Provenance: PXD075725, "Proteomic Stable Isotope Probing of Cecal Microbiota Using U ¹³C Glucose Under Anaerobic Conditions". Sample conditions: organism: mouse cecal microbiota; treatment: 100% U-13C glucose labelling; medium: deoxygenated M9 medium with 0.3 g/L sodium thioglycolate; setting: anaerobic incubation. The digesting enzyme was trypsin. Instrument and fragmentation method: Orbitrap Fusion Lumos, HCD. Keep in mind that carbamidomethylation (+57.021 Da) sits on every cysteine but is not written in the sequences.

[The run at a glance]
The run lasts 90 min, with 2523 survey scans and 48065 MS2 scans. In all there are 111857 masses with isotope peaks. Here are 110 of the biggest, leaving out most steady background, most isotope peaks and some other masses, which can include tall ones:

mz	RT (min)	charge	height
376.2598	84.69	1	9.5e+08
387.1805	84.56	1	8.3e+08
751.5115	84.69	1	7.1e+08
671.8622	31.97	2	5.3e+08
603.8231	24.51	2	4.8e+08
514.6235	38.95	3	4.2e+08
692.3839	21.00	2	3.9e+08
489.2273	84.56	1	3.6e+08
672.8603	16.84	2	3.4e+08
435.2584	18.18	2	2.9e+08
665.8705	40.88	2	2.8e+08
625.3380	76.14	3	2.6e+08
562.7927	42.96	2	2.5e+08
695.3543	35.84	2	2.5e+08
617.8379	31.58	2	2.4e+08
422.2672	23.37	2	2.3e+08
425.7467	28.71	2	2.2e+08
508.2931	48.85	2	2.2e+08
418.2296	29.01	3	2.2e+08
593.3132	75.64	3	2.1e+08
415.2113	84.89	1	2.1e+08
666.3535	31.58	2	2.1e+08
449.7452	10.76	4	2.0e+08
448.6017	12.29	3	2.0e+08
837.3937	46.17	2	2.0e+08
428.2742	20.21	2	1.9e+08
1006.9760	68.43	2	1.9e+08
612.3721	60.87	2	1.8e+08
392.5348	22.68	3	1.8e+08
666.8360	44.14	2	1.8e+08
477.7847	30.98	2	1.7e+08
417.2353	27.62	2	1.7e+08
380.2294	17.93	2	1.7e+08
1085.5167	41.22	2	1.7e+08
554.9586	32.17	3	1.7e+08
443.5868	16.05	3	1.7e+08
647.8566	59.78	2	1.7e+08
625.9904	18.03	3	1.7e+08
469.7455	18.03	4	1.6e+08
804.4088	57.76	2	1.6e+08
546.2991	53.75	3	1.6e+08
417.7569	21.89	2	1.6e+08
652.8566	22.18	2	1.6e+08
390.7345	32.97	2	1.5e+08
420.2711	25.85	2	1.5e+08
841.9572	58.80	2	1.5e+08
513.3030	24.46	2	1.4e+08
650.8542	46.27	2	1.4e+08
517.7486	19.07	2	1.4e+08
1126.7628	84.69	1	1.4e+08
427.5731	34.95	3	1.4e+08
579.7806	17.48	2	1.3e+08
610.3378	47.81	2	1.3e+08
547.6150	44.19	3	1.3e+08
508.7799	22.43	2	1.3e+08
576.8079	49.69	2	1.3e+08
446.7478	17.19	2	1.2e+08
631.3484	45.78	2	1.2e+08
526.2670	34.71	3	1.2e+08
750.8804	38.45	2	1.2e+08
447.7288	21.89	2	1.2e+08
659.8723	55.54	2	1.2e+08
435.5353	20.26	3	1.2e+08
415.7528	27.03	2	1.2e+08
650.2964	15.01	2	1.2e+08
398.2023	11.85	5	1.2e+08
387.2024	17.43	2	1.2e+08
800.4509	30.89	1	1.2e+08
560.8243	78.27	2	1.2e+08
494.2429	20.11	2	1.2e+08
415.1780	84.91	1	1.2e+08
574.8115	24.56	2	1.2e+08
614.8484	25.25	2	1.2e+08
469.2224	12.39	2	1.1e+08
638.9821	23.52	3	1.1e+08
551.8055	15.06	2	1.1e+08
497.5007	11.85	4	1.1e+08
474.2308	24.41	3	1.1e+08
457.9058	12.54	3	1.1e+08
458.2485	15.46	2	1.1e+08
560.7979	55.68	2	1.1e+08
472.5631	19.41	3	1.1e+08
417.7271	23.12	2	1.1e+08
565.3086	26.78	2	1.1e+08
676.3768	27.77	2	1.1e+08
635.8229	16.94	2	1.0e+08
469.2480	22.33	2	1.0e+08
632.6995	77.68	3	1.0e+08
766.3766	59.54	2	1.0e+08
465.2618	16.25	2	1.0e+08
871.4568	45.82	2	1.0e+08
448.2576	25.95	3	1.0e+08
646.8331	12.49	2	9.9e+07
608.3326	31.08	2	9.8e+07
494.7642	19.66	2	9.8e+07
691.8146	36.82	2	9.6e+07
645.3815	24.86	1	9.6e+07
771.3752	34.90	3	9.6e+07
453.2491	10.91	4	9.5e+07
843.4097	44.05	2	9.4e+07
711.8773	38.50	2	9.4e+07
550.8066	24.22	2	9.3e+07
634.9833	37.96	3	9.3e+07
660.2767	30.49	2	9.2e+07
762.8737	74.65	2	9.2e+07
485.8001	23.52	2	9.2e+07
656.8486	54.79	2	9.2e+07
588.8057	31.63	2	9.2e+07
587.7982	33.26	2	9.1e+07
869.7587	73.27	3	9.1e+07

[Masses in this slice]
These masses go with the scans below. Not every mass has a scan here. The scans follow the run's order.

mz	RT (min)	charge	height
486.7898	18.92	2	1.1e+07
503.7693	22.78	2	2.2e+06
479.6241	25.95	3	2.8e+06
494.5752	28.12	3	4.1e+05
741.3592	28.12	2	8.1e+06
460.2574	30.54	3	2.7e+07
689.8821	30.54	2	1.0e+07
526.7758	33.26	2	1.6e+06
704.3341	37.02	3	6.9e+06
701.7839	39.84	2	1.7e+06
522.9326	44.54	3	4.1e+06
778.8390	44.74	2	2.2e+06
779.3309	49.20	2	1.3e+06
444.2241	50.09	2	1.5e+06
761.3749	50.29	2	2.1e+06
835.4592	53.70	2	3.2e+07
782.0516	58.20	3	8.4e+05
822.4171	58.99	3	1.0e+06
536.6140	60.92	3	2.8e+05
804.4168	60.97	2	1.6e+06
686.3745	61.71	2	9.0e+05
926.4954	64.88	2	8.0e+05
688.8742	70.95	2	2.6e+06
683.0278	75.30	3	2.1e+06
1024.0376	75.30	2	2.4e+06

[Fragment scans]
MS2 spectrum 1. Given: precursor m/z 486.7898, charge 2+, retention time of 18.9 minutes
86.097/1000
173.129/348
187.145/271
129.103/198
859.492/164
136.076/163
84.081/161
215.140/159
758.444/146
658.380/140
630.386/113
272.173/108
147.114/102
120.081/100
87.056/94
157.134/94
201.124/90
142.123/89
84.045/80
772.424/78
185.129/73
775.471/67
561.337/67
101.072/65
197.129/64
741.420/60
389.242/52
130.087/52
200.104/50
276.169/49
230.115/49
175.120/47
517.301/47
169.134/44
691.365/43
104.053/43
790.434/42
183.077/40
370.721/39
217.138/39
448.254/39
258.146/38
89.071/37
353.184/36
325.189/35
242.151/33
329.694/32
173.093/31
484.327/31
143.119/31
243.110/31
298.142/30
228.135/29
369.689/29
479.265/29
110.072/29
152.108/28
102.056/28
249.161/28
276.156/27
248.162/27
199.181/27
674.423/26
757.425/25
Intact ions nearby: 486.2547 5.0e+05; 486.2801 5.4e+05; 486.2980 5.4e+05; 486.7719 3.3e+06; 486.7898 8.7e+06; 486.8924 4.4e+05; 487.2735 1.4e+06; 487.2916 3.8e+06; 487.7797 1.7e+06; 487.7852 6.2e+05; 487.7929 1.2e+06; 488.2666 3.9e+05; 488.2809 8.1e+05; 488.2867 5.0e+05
Top hit: ITQLQIEK
Assignment confidence: 0.99
Interpreted peaks:
y1 147.114
y2 276.156
y3 389.242
y4 517.301
y5 630.386
y6 758.444
y7 859.492
b2 215.140
y1-H2O 129.103
y1-NH3 130.087
y2-H2O 258.146
y6-NH3 741.420
y6-H2O^2 370.721
b2-H2O 197.129
b3-H2O 325.189
a2 187.145
int TQ 230.115
int QL 242.151
imm E-H2O 84.045
imm K-NH3 84.081
imm L/I 86.097
imm Q 101.072
imm E 102.056

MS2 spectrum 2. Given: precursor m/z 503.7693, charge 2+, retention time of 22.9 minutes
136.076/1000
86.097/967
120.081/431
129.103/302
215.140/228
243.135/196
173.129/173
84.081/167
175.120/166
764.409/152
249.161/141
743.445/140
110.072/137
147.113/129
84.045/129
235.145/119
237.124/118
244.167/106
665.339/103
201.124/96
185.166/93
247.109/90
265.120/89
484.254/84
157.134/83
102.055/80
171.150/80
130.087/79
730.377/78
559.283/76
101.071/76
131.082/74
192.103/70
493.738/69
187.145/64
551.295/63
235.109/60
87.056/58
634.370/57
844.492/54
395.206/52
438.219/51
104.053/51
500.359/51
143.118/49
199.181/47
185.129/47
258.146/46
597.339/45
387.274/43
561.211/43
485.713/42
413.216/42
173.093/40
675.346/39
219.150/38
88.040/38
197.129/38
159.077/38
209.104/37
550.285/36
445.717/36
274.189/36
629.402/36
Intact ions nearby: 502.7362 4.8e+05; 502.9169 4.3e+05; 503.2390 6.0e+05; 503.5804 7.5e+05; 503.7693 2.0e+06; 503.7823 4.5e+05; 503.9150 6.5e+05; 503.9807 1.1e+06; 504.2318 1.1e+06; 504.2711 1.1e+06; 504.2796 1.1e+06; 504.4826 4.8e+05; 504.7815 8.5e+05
Top hit: LEVNGVGYR
Assignment confidence: 0.75
Interpreted peaks:
y1 175.120
y3 395.206
y5 551.295
y6 665.339
y7 764.409
b2 243.135
a2 215.140
imm E-H2O 84.045
imm L/I 86.097
imm N 87.056
imm E 102.055
imm Y 136.076

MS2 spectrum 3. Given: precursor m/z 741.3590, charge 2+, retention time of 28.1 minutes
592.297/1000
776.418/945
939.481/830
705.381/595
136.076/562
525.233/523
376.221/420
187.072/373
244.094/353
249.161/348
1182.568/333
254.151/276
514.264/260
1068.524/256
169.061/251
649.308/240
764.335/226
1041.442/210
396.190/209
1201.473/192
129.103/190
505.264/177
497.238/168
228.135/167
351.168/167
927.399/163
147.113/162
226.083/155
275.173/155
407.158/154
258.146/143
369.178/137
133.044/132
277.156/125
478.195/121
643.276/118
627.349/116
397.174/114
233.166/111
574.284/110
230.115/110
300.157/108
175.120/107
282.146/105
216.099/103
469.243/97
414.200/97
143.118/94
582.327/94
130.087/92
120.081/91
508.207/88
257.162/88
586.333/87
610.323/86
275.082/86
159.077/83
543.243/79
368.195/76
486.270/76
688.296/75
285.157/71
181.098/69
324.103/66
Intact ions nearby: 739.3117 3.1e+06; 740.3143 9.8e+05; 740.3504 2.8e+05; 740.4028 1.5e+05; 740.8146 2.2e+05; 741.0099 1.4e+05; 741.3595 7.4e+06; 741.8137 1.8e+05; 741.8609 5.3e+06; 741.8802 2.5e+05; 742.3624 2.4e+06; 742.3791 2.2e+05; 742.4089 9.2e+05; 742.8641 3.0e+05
Top hit: EGINEYAISETQK
Assignment confidence: 0.99
Interpreted peaks:
y1 147.113
y2 275.173
y3 376.221
y4 505.264
y5 592.297
y6 705.381
y7 776.418
y8 939.481
y9 1068.524
y10 1182.568
b2 187.072
b3 300.157
b4 414.200
b5 543.243
y1-H2O 129.103
y1-NH3 130.087
y2-H2O 257.162
y2-NH3 258.146
y5-H2O 574.284
b2-H2O 169.061
b3-H2O 282.146
b4-H2O 396.190
b4-NH3 397.174
b5-H2O 525.233
b6-H2O 688.296
a2 159.077
int NE-CO 216.099
int NE-H2O 226.083
int IN 228.135
int TQ 230.115
int NE 244.094
int GIN 285.157
int NEY 407.158
int NEYA 478.195
imm Y 136.076

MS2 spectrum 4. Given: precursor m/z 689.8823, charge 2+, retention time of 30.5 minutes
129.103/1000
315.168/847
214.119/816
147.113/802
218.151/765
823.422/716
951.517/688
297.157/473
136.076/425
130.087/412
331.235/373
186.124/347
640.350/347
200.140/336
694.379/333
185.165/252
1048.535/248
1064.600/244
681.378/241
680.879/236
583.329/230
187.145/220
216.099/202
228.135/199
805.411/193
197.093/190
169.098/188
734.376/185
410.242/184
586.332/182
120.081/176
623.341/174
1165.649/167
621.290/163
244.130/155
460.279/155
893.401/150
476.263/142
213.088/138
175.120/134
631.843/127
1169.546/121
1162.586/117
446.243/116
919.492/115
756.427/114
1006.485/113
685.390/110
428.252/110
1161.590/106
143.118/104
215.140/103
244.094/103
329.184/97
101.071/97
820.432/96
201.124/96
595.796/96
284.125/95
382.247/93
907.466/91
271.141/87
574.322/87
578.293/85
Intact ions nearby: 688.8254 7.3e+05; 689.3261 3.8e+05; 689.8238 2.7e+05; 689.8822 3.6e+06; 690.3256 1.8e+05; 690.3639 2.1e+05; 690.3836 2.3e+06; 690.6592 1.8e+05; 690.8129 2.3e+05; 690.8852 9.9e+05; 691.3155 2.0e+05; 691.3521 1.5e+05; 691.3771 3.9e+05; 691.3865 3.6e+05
Top hit: VNTLKEAYELAK
Assignment confidence: 0.99
Interpreted peaks:
y1 147.113
y2 218.151
y3 331.235
y4 460.279
y5 623.341
y6 694.379
y7 823.422
y8 951.517
y8^2 476.263
y9 1064.600
y10 1165.649
y10^2 583.329
y11^2 640.350
b2 214.119
b3 315.168
b4 428.252
b6 685.390
b7 756.427
b8 919.492
b9 1048.535
y1-H2O 129.103
y1-NH3 130.087
y2-H2O 200.140
y2-NH3 201.124
y7-H2O 805.411
y10-H2O^2 574.322
y11-NH3^2 631.843
b2-NH3 197.093
b3-H2O 297.157
b4-H2O 410.242
a2 186.124
parent-H2O^2 680.879
parent-NH3^2 681.378
int TL-CO 187.145
int TL 215.140
int NT 216.099
int NTL 329.184
imm Y 136.076
Probable second peptide in the scan: GEPDASSFPSGGLR/2 at m/z 688.83, with y1 175.120, b3 284.125, y6 586.332, y8 820.432, y9 907.466

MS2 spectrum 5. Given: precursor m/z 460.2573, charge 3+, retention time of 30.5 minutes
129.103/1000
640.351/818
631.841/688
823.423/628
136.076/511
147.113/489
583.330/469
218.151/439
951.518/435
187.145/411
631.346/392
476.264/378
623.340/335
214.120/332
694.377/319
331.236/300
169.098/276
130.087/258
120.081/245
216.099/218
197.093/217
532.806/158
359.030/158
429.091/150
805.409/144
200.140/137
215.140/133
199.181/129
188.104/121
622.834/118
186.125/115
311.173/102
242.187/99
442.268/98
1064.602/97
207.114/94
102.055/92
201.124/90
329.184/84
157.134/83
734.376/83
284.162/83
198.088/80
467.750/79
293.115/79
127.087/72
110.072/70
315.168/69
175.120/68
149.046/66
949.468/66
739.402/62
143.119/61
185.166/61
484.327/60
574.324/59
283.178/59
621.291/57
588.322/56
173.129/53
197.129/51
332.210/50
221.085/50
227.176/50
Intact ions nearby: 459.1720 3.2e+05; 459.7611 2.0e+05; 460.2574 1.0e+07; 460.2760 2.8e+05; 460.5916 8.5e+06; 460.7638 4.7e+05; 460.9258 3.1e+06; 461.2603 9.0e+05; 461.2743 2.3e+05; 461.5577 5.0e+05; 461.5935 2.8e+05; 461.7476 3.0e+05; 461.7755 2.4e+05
Same neutral mass as scan 4, in a different charge state and at about the same time. The peaks in common include scan 4's y5, y6, y7, y8, y8^2, y9, y10^2 and y11^2.
Top hit: VNTLKEAYELAK
Assignment confidence: 0.99
Interpreted peaks:
y1 147.113
y2 218.151
y3 331.236
y5 623.340
y6 694.377
y7 823.423
y8 951.518
y8^2 476.264
y9 1064.602
y9^2 532.806
y10^2 583.330
y11^2 640.351
b2 214.120
b3 315.168
y1-H2O 129.103
y1-NH3 130.087
y2-H2O 200.140
y2-NH3 201.124
y4-H2O 442.268
y7-H2O 805.409
y8-NH3^2 467.750
y10-H2O^2 574.324
y11-H2O^2 631.346
y11-NH3^2 631.841
b2-NH3 197.093
b7-NH3 739.402
a2 186.125
int TL-CO 187.145
int NT-CO 188.104
int TL-H2O 197.129
int NT-H2O 198.088
int TL 215.140
int NT 216.099
int LK 242.187
int YE 293.115
int NTL-H2O 311.173
int NTL 329.184
imm E 102.055
imm Y 136.076

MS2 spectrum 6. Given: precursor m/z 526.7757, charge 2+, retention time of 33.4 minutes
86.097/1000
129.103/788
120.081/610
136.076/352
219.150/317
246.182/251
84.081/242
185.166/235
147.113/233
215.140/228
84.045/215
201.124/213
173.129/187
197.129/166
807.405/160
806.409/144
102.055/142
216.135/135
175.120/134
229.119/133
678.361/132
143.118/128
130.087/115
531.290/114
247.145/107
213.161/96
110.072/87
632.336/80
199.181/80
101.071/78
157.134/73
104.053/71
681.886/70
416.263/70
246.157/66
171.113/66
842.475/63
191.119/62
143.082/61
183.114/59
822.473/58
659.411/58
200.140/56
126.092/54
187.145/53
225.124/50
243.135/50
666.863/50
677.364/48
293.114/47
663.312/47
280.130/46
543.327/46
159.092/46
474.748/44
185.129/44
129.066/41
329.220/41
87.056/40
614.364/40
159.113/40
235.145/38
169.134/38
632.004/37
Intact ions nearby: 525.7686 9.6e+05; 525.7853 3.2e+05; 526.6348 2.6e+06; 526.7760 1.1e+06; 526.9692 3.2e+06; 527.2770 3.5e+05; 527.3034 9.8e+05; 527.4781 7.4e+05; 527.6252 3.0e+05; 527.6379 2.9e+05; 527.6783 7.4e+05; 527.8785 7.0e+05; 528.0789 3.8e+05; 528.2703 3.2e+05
Top hit: FVELCGISK
Assignment confidence: 0.45
Interpreted peaks:
y1 147.113
y6 677.364
y7 806.409
b2 247.145
y1-H2O 129.103
y1-NH3 130.087
y2-H2O 216.135
y3-H2O 329.220
a2 219.150
imm E-H2O 84.045
imm K-NH3 84.081
imm L/I 86.097
imm E 102.055
imm F 120.081

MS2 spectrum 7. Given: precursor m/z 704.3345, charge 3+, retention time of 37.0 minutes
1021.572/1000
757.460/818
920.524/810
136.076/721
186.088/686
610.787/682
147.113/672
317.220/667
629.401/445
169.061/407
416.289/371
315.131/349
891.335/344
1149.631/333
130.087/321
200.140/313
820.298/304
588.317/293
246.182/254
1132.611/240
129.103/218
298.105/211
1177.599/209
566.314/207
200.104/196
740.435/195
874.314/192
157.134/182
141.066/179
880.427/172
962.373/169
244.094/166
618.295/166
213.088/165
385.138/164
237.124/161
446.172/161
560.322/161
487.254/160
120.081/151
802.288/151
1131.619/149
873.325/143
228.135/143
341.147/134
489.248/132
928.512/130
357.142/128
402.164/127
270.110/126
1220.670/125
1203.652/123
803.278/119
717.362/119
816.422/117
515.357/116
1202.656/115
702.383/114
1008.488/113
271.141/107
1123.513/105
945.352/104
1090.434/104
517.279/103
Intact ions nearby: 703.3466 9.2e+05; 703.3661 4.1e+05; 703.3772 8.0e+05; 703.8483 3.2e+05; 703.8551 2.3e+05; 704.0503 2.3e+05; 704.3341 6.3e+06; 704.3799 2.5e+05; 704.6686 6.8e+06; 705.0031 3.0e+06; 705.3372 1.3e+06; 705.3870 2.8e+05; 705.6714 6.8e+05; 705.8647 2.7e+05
Top hit: no reliable match

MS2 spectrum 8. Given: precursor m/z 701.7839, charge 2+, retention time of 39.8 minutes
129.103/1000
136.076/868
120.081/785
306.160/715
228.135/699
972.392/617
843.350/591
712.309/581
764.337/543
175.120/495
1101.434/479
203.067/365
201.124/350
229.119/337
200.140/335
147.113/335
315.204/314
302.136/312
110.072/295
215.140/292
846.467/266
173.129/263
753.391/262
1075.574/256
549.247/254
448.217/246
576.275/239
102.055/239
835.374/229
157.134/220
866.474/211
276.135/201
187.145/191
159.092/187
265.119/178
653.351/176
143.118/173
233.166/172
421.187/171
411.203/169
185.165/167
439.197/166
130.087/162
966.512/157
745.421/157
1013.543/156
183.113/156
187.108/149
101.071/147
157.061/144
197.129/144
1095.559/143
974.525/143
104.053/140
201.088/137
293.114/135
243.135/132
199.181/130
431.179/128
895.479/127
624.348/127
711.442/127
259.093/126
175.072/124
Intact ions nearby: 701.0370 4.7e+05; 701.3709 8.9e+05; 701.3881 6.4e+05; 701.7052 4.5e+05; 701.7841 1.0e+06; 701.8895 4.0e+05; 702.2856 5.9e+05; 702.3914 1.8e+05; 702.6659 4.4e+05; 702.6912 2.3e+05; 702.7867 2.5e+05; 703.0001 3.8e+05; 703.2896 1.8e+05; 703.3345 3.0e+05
Top hit: SDVEEMYQDMR
Assignment confidence: 0.99
Interpreted peaks:
y1 175.120
y2 306.160
y3 421.187
y4 549.247
y5 712.309
y6 843.350
y7 972.392
y8 1101.434
b2 203.067
b3 302.136
b4 431.179
a2 175.072
imm Q 101.071
imm E 102.055
imm M 104.053
imm Y 136.076

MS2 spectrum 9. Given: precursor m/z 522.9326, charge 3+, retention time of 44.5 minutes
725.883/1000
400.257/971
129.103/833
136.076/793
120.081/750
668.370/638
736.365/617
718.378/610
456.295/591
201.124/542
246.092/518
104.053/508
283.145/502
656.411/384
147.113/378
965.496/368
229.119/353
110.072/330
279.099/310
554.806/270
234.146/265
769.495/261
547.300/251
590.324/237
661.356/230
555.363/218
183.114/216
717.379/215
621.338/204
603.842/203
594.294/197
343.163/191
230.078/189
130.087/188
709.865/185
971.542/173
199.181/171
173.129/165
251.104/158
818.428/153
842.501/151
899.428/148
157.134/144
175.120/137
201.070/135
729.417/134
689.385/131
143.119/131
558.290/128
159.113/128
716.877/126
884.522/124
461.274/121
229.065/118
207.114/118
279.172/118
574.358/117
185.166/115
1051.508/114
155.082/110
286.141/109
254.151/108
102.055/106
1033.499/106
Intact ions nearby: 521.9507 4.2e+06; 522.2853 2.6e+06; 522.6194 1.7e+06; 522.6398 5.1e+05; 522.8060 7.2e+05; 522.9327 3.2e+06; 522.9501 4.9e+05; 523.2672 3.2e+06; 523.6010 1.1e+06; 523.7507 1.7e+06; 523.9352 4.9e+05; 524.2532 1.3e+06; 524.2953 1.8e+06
Top hit: MNDIKFEDLNLSK
Assignment confidence: 0.99
Interpreted peaks:
y1 147.113
y2 234.146
y4 461.274
y5 574.358
y6 689.385
y7 818.428
y8 965.496
y9^2 547.300
y10^2 603.842
y11^2 661.356
y12^2 718.378
b2 246.092
y1-H2O 129.103
y1-NH3 130.087
y5-NH3^2 279.172
y12-NH3^2 709.865
b2-NH3 229.065
int NDI 343.163
imm E 102.055
imm M 104.053
imm F 120.081
Probable second peptide in the scan: IDGVAHELDTIPGVK/3 at m/z 521.95, with b2 229.119, b3 286.141, y4 400.257, y7 729.417, y8 842.501, y9 971.542, b10 1051.508

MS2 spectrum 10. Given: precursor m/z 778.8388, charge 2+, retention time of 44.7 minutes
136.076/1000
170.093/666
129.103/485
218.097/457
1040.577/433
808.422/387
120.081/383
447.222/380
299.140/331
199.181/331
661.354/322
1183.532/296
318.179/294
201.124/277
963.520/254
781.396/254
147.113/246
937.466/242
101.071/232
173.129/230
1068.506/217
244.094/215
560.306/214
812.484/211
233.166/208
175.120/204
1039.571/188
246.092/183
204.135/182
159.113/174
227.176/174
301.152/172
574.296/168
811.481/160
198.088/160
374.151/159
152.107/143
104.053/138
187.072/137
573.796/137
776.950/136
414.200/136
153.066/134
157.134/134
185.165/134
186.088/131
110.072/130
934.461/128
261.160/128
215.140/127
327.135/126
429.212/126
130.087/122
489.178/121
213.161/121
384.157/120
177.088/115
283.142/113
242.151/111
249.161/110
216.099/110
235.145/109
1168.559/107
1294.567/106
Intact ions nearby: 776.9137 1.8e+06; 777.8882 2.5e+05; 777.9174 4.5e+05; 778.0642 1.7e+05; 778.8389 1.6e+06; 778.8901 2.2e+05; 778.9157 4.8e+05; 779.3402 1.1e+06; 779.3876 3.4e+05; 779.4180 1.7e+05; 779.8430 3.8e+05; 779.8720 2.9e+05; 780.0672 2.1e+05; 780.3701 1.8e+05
Top hit: NMQDMEFTIENGK
Assignment confidence: 0.99
Interpreted peaks:
y1 147.113
y2 204.135
y3 318.179
y4 447.222
y5 560.306
y6 661.354
y7 808.422
y8 937.466
y9 1068.506
y10 1183.532
b2 246.092
b3 374.151
b4 489.178
y1-H2O 129.103
y1-NH3 130.087
y3-NH3 301.152
y4-H2O 429.212
y11-NH3 1294.567
a2 218.097
int IENG 414.200
imm Q 101.071
imm M 104.053
imm F 120.081

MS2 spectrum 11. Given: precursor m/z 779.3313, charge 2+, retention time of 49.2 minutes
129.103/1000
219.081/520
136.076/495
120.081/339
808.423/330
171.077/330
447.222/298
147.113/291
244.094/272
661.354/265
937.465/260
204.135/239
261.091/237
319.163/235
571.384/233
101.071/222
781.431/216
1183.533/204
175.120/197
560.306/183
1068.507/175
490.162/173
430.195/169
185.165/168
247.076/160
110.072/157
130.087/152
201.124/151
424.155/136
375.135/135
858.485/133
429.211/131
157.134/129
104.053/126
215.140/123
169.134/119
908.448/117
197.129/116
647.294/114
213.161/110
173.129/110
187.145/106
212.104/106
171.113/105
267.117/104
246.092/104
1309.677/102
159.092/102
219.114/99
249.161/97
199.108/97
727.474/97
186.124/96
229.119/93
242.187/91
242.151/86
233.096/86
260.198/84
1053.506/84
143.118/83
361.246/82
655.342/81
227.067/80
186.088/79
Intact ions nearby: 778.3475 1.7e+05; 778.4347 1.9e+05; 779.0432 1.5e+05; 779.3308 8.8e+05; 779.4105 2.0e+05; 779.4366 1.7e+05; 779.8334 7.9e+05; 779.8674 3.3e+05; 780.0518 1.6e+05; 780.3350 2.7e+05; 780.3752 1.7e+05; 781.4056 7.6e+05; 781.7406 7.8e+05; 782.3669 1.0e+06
Top hit: DMQDMEFTIQDGK
Assignment confidence: 0.90
Interpreted peaks:
y1 147.113
y2 204.135
y3 319.163
y4 447.222
y5 560.306
y6 661.354
y7 808.423
y8 937.465
y9 1068.507
y10 1183.533
b2 247.076
b3 375.135
b4 490.162
y1-H2O 129.103
y1-NH3 130.087
y2-H2O 186.124
y4-H2O 429.211
y4-NH3 430.195
y11-H2O^2 647.294
a2 219.081
imm Q 101.071
imm M 104.053
imm F 120.081

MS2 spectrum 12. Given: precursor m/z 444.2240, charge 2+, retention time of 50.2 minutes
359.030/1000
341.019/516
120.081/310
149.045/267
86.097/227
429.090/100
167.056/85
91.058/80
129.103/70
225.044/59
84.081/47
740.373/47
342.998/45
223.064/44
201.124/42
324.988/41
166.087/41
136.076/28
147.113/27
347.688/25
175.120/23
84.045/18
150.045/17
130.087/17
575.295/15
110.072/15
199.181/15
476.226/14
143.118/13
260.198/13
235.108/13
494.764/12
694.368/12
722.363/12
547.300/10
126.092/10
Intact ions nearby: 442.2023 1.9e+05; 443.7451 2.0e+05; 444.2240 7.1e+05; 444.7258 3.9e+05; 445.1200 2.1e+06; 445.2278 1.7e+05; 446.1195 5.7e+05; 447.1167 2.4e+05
Top hit: FGDRVFF
Assignment confidence: 0.60
Interpreted peaks:
y1 166.087
y6 740.373
b4 476.226
b5 575.295
b6 722.363
a5 547.300
a6 694.368
imm F 120.081

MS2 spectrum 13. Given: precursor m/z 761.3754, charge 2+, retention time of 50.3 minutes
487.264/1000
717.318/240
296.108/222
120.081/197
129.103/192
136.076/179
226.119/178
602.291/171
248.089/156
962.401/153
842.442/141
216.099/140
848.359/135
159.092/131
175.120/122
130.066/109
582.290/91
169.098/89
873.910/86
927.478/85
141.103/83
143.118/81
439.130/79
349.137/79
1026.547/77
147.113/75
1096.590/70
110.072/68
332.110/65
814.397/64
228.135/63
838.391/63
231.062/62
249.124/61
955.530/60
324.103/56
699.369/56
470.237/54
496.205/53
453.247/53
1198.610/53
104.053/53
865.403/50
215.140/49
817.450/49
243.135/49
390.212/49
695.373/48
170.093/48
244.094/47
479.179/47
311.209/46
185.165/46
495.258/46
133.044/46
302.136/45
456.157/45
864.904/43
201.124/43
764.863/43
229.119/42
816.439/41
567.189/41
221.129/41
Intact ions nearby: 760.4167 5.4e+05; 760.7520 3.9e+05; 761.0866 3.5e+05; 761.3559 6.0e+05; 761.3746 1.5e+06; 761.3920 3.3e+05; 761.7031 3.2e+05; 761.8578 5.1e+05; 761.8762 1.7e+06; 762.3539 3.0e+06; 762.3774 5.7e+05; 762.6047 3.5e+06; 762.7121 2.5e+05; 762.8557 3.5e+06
Top hit: IDVKDDQLVFTND
Assignment confidence: 0.95
Interpreted peaks:
y2 248.089
y3 349.137
y4 496.205
b2 229.119
b7 814.397
b8 927.478
b9 1026.547
y2-NH3 231.062
y3-NH3 332.110
y4-NH3 479.179
a2 201.124
imm F 120.081
Probable second peptide in the scan: TNSYHKDVLNSWTEAPAGLNMDDPSQR/4 at m/z 762.35, with y1 175.120, b2 216.099, y3 390.212, y4 487.264, y5 602.291, y6 717.318, y7 848.359, y8 962.401

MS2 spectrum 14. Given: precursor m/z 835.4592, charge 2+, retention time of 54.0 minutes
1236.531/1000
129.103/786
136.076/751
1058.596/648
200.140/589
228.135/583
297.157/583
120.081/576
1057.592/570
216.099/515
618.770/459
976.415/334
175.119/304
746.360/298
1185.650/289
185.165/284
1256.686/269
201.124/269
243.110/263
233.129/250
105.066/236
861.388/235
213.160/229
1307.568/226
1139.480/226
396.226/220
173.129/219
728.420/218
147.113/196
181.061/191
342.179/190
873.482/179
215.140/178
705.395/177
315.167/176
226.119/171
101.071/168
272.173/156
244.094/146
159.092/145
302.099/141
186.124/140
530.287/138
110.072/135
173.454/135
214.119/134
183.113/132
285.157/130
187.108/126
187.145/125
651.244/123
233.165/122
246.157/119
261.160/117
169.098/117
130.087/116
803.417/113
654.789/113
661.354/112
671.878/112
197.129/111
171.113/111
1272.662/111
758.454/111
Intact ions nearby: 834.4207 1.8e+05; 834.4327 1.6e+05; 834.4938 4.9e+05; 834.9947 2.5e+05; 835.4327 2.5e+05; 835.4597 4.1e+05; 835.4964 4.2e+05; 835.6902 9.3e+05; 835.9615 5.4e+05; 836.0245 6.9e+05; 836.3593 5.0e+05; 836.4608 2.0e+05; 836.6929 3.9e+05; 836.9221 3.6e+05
Top hit: NLSVAGAPSLVELNASK
Assignment confidence: 0.90
Interpreted peaks:
y1 147.113
y6 661.354
y10 1057.592
y12 1185.650
y13 1256.686
b2 228.135
b3 315.167
y1-H2O 129.103
y1-NH3 130.087
b3-H2O 297.157
b4-H2O 396.226
a2 200.140
int GAP 226.119
y10 isotope 1058.596
Probable second peptide in the scan: SQQDYNFSDIAPYDDSEFHAR/3 at m/z 835.69, with y1 175.119, b2 216.099, y2 246.157, y4 530.287, y6 746.360, y7 861.388, y8 976.415, y9 1139.480, y10 1236.531, y11 1307.568

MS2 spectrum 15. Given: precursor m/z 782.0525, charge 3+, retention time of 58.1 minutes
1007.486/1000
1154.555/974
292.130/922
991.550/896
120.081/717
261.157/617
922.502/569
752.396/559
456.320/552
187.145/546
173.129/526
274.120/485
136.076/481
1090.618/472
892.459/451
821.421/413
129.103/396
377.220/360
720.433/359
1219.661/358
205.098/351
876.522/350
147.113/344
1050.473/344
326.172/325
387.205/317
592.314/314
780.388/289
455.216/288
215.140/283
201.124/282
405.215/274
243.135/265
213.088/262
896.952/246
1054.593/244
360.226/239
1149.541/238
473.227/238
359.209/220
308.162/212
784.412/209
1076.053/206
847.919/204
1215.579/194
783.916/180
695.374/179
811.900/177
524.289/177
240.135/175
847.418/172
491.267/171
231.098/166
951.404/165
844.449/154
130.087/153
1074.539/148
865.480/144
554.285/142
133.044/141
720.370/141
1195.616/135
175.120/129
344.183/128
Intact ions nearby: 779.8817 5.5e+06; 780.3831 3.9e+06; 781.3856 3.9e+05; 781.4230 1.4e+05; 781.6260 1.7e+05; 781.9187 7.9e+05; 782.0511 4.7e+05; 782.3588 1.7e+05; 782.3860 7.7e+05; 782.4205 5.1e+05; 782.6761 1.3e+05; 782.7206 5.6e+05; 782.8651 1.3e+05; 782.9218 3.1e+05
Top hit: LRENCDYVVCIGIGGSYLGAK
Assignment confidence: 0.90
Interpreted peaks:
y1 147.113
y7 695.374
y8 752.396
y9 865.480
y10 922.502
y12 1195.616
b7 951.404
b8 1050.473
b9 1149.541
y1-H2O 129.103
y1-NH3 130.087
y2-NH3 201.124
imm C(cam) 133.044
imm Y 136.076
Probable second peptide in the scan: ETIEVDGVTYPLVK/2 at m/z 781.92, with b2 231.098, b3 344.183, y4 456.320, b4 473.227, y6 720.433, y8 876.522, y9 991.550, y10 1090.618, y11 1219.661

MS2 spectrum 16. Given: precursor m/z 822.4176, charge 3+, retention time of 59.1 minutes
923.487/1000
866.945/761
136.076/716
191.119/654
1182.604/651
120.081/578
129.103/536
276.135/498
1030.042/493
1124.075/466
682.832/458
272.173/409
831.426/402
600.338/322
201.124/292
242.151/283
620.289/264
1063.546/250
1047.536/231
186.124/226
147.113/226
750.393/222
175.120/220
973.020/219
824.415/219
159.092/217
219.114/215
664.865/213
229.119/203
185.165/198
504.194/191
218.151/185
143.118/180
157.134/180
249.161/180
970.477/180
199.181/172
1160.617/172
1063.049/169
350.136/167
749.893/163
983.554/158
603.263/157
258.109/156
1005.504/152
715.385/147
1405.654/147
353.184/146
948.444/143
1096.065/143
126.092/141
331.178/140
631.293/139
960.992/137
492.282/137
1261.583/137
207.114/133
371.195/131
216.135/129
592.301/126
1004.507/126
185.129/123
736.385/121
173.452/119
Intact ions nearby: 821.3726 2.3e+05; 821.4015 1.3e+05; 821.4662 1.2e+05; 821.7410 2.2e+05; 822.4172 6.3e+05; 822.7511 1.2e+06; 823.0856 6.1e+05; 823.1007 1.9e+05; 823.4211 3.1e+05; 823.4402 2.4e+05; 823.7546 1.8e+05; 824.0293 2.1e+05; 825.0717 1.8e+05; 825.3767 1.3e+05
Top hit: AFGMNVIAYTSKPQDELPEGVAK
Assignment confidence: 0.99
Interpreted peaks:
y1 147.113
y2 218.151
y6 600.338
y11 1182.604
y14^2 749.893
y15^2 831.426
y16^2 866.945
y17^2 923.487
y18^2 973.020
y19^2 1030.042
y21^2 1124.075
b2 219.114
b3 276.135
b6 620.289
y1-H2O 129.103
y2-NH3 201.124
b5-NH3 504.194
b6-NH3 603.263
a2 191.119
int IA-CO 157.134
int IA 185.129
int SK 216.135
imm F 120.081
imm Y 136.076
y14^2 isotope 750.393

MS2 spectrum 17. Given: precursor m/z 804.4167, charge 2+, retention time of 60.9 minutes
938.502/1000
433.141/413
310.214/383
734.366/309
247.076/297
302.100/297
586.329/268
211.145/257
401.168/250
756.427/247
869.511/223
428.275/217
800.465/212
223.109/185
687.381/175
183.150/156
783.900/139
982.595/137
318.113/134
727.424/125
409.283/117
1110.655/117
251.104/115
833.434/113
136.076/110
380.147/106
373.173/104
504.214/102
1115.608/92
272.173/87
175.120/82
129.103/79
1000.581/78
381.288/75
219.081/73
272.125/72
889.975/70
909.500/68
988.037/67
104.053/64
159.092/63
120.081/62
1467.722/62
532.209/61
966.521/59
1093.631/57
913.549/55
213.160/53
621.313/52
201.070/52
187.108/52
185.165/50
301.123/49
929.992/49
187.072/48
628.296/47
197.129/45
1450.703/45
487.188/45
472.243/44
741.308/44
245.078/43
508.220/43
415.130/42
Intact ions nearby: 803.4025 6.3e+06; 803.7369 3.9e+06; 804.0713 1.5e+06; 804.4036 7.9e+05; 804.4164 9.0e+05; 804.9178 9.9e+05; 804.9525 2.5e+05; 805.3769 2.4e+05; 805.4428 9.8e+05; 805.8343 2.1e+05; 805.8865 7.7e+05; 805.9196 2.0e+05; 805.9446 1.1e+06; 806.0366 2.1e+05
Top hit: SYELDSLLTPAAATR
Assignment confidence: 0.99
Interpreted peaks:
y1 175.120
y6 586.329
y7 687.381
y8 800.465
y9 913.549
y10 1000.581
y11 1115.608
b2 251.104
b3 380.147
a2 223.109
imm Y 136.076
Probable second peptide in the scan: MDADVPLVVPEVNGEDALDRPR/3 at m/z 803.07, with b2 247.076, y2 272.173, b3 318.113, y3 428.275, b4 433.141, b5 532.209, y6 727.424, y13 1467.722

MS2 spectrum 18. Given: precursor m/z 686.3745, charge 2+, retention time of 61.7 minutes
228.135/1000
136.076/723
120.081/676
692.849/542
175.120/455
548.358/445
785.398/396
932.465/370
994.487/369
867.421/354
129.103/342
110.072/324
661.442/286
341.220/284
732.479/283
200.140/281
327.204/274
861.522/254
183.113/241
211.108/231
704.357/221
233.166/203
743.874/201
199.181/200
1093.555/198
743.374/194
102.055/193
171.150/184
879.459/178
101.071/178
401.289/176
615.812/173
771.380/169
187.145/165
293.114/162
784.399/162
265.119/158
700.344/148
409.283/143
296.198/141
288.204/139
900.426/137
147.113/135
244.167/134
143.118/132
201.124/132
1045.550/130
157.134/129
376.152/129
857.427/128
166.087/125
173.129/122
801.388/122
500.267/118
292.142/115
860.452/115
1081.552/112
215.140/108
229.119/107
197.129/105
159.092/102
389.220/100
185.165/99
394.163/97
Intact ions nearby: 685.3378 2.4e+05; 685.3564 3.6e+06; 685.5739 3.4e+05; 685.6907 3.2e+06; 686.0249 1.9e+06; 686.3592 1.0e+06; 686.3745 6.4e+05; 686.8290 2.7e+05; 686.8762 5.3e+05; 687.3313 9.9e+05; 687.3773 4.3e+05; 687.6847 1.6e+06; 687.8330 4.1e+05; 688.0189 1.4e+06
Top hit: VVQLFGGYGYIR
Assignment confidence: 0.70
Close rivals: VQVLFGGYGYIR (0.10)
Interpreted peaks for the leading candidate:
y1 175.120
y2 288.204
y7 785.398
y8 932.465
y9 1045.550
b3 327.204
a2 171.150
int VQL 341.220
int QLF 389.220
imm Q 101.071
imm F 120.081
imm Y 136.076

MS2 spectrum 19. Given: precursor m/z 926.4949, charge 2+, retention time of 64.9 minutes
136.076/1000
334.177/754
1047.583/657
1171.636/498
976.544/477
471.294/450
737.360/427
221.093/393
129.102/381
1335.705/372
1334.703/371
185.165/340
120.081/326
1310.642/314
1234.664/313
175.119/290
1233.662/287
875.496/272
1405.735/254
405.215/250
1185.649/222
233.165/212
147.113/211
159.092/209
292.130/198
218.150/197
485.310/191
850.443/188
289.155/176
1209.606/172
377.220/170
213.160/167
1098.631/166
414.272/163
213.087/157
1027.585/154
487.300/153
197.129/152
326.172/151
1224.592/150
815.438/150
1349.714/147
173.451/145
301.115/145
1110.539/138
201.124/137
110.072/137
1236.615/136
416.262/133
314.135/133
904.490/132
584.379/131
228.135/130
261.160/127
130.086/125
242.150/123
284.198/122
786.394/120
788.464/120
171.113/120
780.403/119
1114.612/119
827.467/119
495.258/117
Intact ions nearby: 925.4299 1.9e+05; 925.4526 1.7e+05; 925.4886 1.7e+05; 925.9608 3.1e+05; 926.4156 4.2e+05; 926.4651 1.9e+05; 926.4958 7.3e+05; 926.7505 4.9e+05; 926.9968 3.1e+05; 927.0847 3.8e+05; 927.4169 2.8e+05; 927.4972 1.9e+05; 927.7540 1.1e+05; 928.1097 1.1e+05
Top hit: YGLIAYGSSLDQIGPVAK
Assignment confidence: 0.99
Interpreted peaks:
y1 147.113
y2 218.150
y4 414.272
y5 471.294
y6 584.379
y8 827.467
y10 1027.585
y11 1114.612
y12 1171.636
y13 1334.703
y14 1405.735
b2 221.093
b3 334.177
y1-H2O 129.102
y1-NH3 130.086
y2-NH3 201.124
int GLI 284.198
int AYG 292.130
int IAYG 405.215
imm Y 136.076
y13 isotope 1335.705
Probable second peptide in the scan: SSMQEAAQNDELYPSEFLGGQNAYK/3 at m/z 926.41, with y4 495.258, y7 737.360, y8 850.443, y12 1310.642

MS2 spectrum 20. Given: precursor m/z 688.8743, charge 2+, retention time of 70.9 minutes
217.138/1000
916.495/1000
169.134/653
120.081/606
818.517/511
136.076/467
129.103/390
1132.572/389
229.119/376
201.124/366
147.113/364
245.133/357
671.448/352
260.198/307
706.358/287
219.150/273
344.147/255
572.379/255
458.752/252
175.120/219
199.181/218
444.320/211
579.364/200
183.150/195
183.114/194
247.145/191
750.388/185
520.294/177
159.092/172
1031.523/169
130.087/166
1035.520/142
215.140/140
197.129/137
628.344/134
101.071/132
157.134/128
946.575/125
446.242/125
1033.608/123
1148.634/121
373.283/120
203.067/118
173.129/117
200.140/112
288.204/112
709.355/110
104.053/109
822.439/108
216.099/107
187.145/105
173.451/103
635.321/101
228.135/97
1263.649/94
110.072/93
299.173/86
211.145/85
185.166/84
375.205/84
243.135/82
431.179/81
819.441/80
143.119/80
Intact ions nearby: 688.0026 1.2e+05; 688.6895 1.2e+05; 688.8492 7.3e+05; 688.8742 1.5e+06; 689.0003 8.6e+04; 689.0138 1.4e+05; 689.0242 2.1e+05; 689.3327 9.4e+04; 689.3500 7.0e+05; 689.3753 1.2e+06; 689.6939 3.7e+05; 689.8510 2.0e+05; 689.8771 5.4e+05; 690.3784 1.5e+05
Top hit: LDDSQFVQAILK
Assignment confidence: 0.99
Interpreted peaks:
y1 147.113
y2 260.198
y3 373.283
y4 444.320
y5 572.379
y6 671.448
y7 818.517
y8 946.575
y9 1033.608
y10 1148.634
b2 229.119
b3 344.147
b4 431.179
y1-H2O 129.103
y1-NH3 130.087
a2 201.124
int VQA 299.173
int QFV 375.205
int FVQA 446.242
imm Q 101.071
imm F 120.081
Probable second peptide in the scan: IMTDPIADMLTR/2 at m/z 688.85, with y1 175.120, b2 245.133, y4 520.294, y5 635.321, y6 706.358, y7 819.441, y8 916.495, y9 1031.523, y10 1132.572

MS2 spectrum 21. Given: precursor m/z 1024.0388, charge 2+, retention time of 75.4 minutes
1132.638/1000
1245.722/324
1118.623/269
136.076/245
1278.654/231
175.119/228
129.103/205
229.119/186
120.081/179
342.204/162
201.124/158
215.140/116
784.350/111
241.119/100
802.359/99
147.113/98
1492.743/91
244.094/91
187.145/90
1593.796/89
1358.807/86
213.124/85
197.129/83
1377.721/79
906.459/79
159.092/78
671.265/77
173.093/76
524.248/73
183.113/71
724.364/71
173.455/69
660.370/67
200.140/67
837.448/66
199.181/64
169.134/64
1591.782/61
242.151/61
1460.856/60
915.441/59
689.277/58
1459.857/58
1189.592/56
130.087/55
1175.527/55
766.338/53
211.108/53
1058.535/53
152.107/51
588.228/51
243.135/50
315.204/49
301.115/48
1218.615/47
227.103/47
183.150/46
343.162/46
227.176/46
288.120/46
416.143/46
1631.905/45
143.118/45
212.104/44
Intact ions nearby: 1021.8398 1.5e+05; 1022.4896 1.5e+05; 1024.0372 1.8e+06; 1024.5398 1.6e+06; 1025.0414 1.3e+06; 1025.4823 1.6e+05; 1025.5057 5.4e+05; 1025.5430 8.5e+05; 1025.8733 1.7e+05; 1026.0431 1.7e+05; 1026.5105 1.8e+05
Top hit: TADQGDTIIPVVITVYADR
Assignment confidence: 0.99
Interpreted peaks:
y1 175.119
y4 524.248
y6 724.364
y7 837.448
y10 1132.638
y11 1245.722
y12 1358.807
y13 1459.857
y15 1631.905
b2 173.093
b3 288.120
b6 588.228
b7 689.277
b8 802.359
b9 915.441
b7-H2O 671.265
b8-H2O 784.350
int PV-CO 169.134
int TV-H2O 183.113
int TI-CO 187.145
int PV 197.129
int II-CO 199.181
int TV 201.124
int TI 215.140
int II 227.176
int DQ 244.094
int DQG 301.115
int DQGD 416.143
imm Y 136.076
y13 isotope 1460.856

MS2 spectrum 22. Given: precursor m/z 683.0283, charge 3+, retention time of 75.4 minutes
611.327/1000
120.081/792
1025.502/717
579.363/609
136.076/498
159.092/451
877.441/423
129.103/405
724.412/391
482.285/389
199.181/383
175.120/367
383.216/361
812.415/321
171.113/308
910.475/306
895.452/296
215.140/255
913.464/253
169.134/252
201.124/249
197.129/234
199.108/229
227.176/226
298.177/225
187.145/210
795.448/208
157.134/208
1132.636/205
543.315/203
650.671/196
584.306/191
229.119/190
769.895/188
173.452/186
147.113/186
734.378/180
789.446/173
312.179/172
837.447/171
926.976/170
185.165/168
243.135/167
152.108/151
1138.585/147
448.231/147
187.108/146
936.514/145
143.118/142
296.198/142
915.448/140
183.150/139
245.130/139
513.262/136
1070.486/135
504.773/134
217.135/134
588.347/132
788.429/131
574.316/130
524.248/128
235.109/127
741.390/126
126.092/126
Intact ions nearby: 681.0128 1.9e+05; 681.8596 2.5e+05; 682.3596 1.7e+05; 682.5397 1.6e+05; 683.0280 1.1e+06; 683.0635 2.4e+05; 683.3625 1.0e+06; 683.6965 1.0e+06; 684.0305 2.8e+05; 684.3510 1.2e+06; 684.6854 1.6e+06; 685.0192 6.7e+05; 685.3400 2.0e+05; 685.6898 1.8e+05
The same neutral mass as scan 21, in a different charge state and at about the same time. The peaks in common include that scan's b9, y1, y4, y7 and y10.
Top hit: TADQGDTIIPVVITVYADR
Assignment confidence: 0.90
Interpreted peaks:
y1 175.120
y4 524.248
y7 837.447
y8 936.514
y10 1132.636
b9 915.448
imm Y 136.076

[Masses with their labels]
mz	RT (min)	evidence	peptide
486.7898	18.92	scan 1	ITQLQIEK
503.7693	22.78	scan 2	LEVNGVGYR (uncertain)
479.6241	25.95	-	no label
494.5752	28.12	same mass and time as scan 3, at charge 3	EGINEYAISETQK
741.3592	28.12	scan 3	EGINEYAISETQK
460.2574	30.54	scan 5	VNTLKEAYELAK
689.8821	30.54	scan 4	VNTLKEAYELAK
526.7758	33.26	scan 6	FVELCGISK (only a guess)
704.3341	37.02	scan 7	no label
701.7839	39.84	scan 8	SDVEEMYQDMR
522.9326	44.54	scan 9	MNDIKFEDLNLSK
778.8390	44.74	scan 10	NMQDMEFTIENGK
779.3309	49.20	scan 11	DMQDMEFTIQDGK
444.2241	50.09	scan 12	FGDRVFF (uncertain)
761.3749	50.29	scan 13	IDVKDDQLVFTND
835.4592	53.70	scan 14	NLSVAGAPSLVELNASK
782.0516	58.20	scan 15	LRENCDYVVCIGIGGSYLGAK
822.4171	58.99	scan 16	AFGMNVIAYTSKPQDELPEGVAK
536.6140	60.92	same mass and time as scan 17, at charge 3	SYELDSLLTPAAATR
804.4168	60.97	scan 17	SYELDSLLTPAAATR
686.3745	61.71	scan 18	VVQLFGGYGYIR (uncertain)
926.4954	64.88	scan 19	YGLIAYGSSLDQIGPVAK
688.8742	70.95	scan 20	LDDSQFVQAILK
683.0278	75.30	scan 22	TADQGDTIIPVVITVYADR
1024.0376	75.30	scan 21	TADQGDTIIPVVITVYADR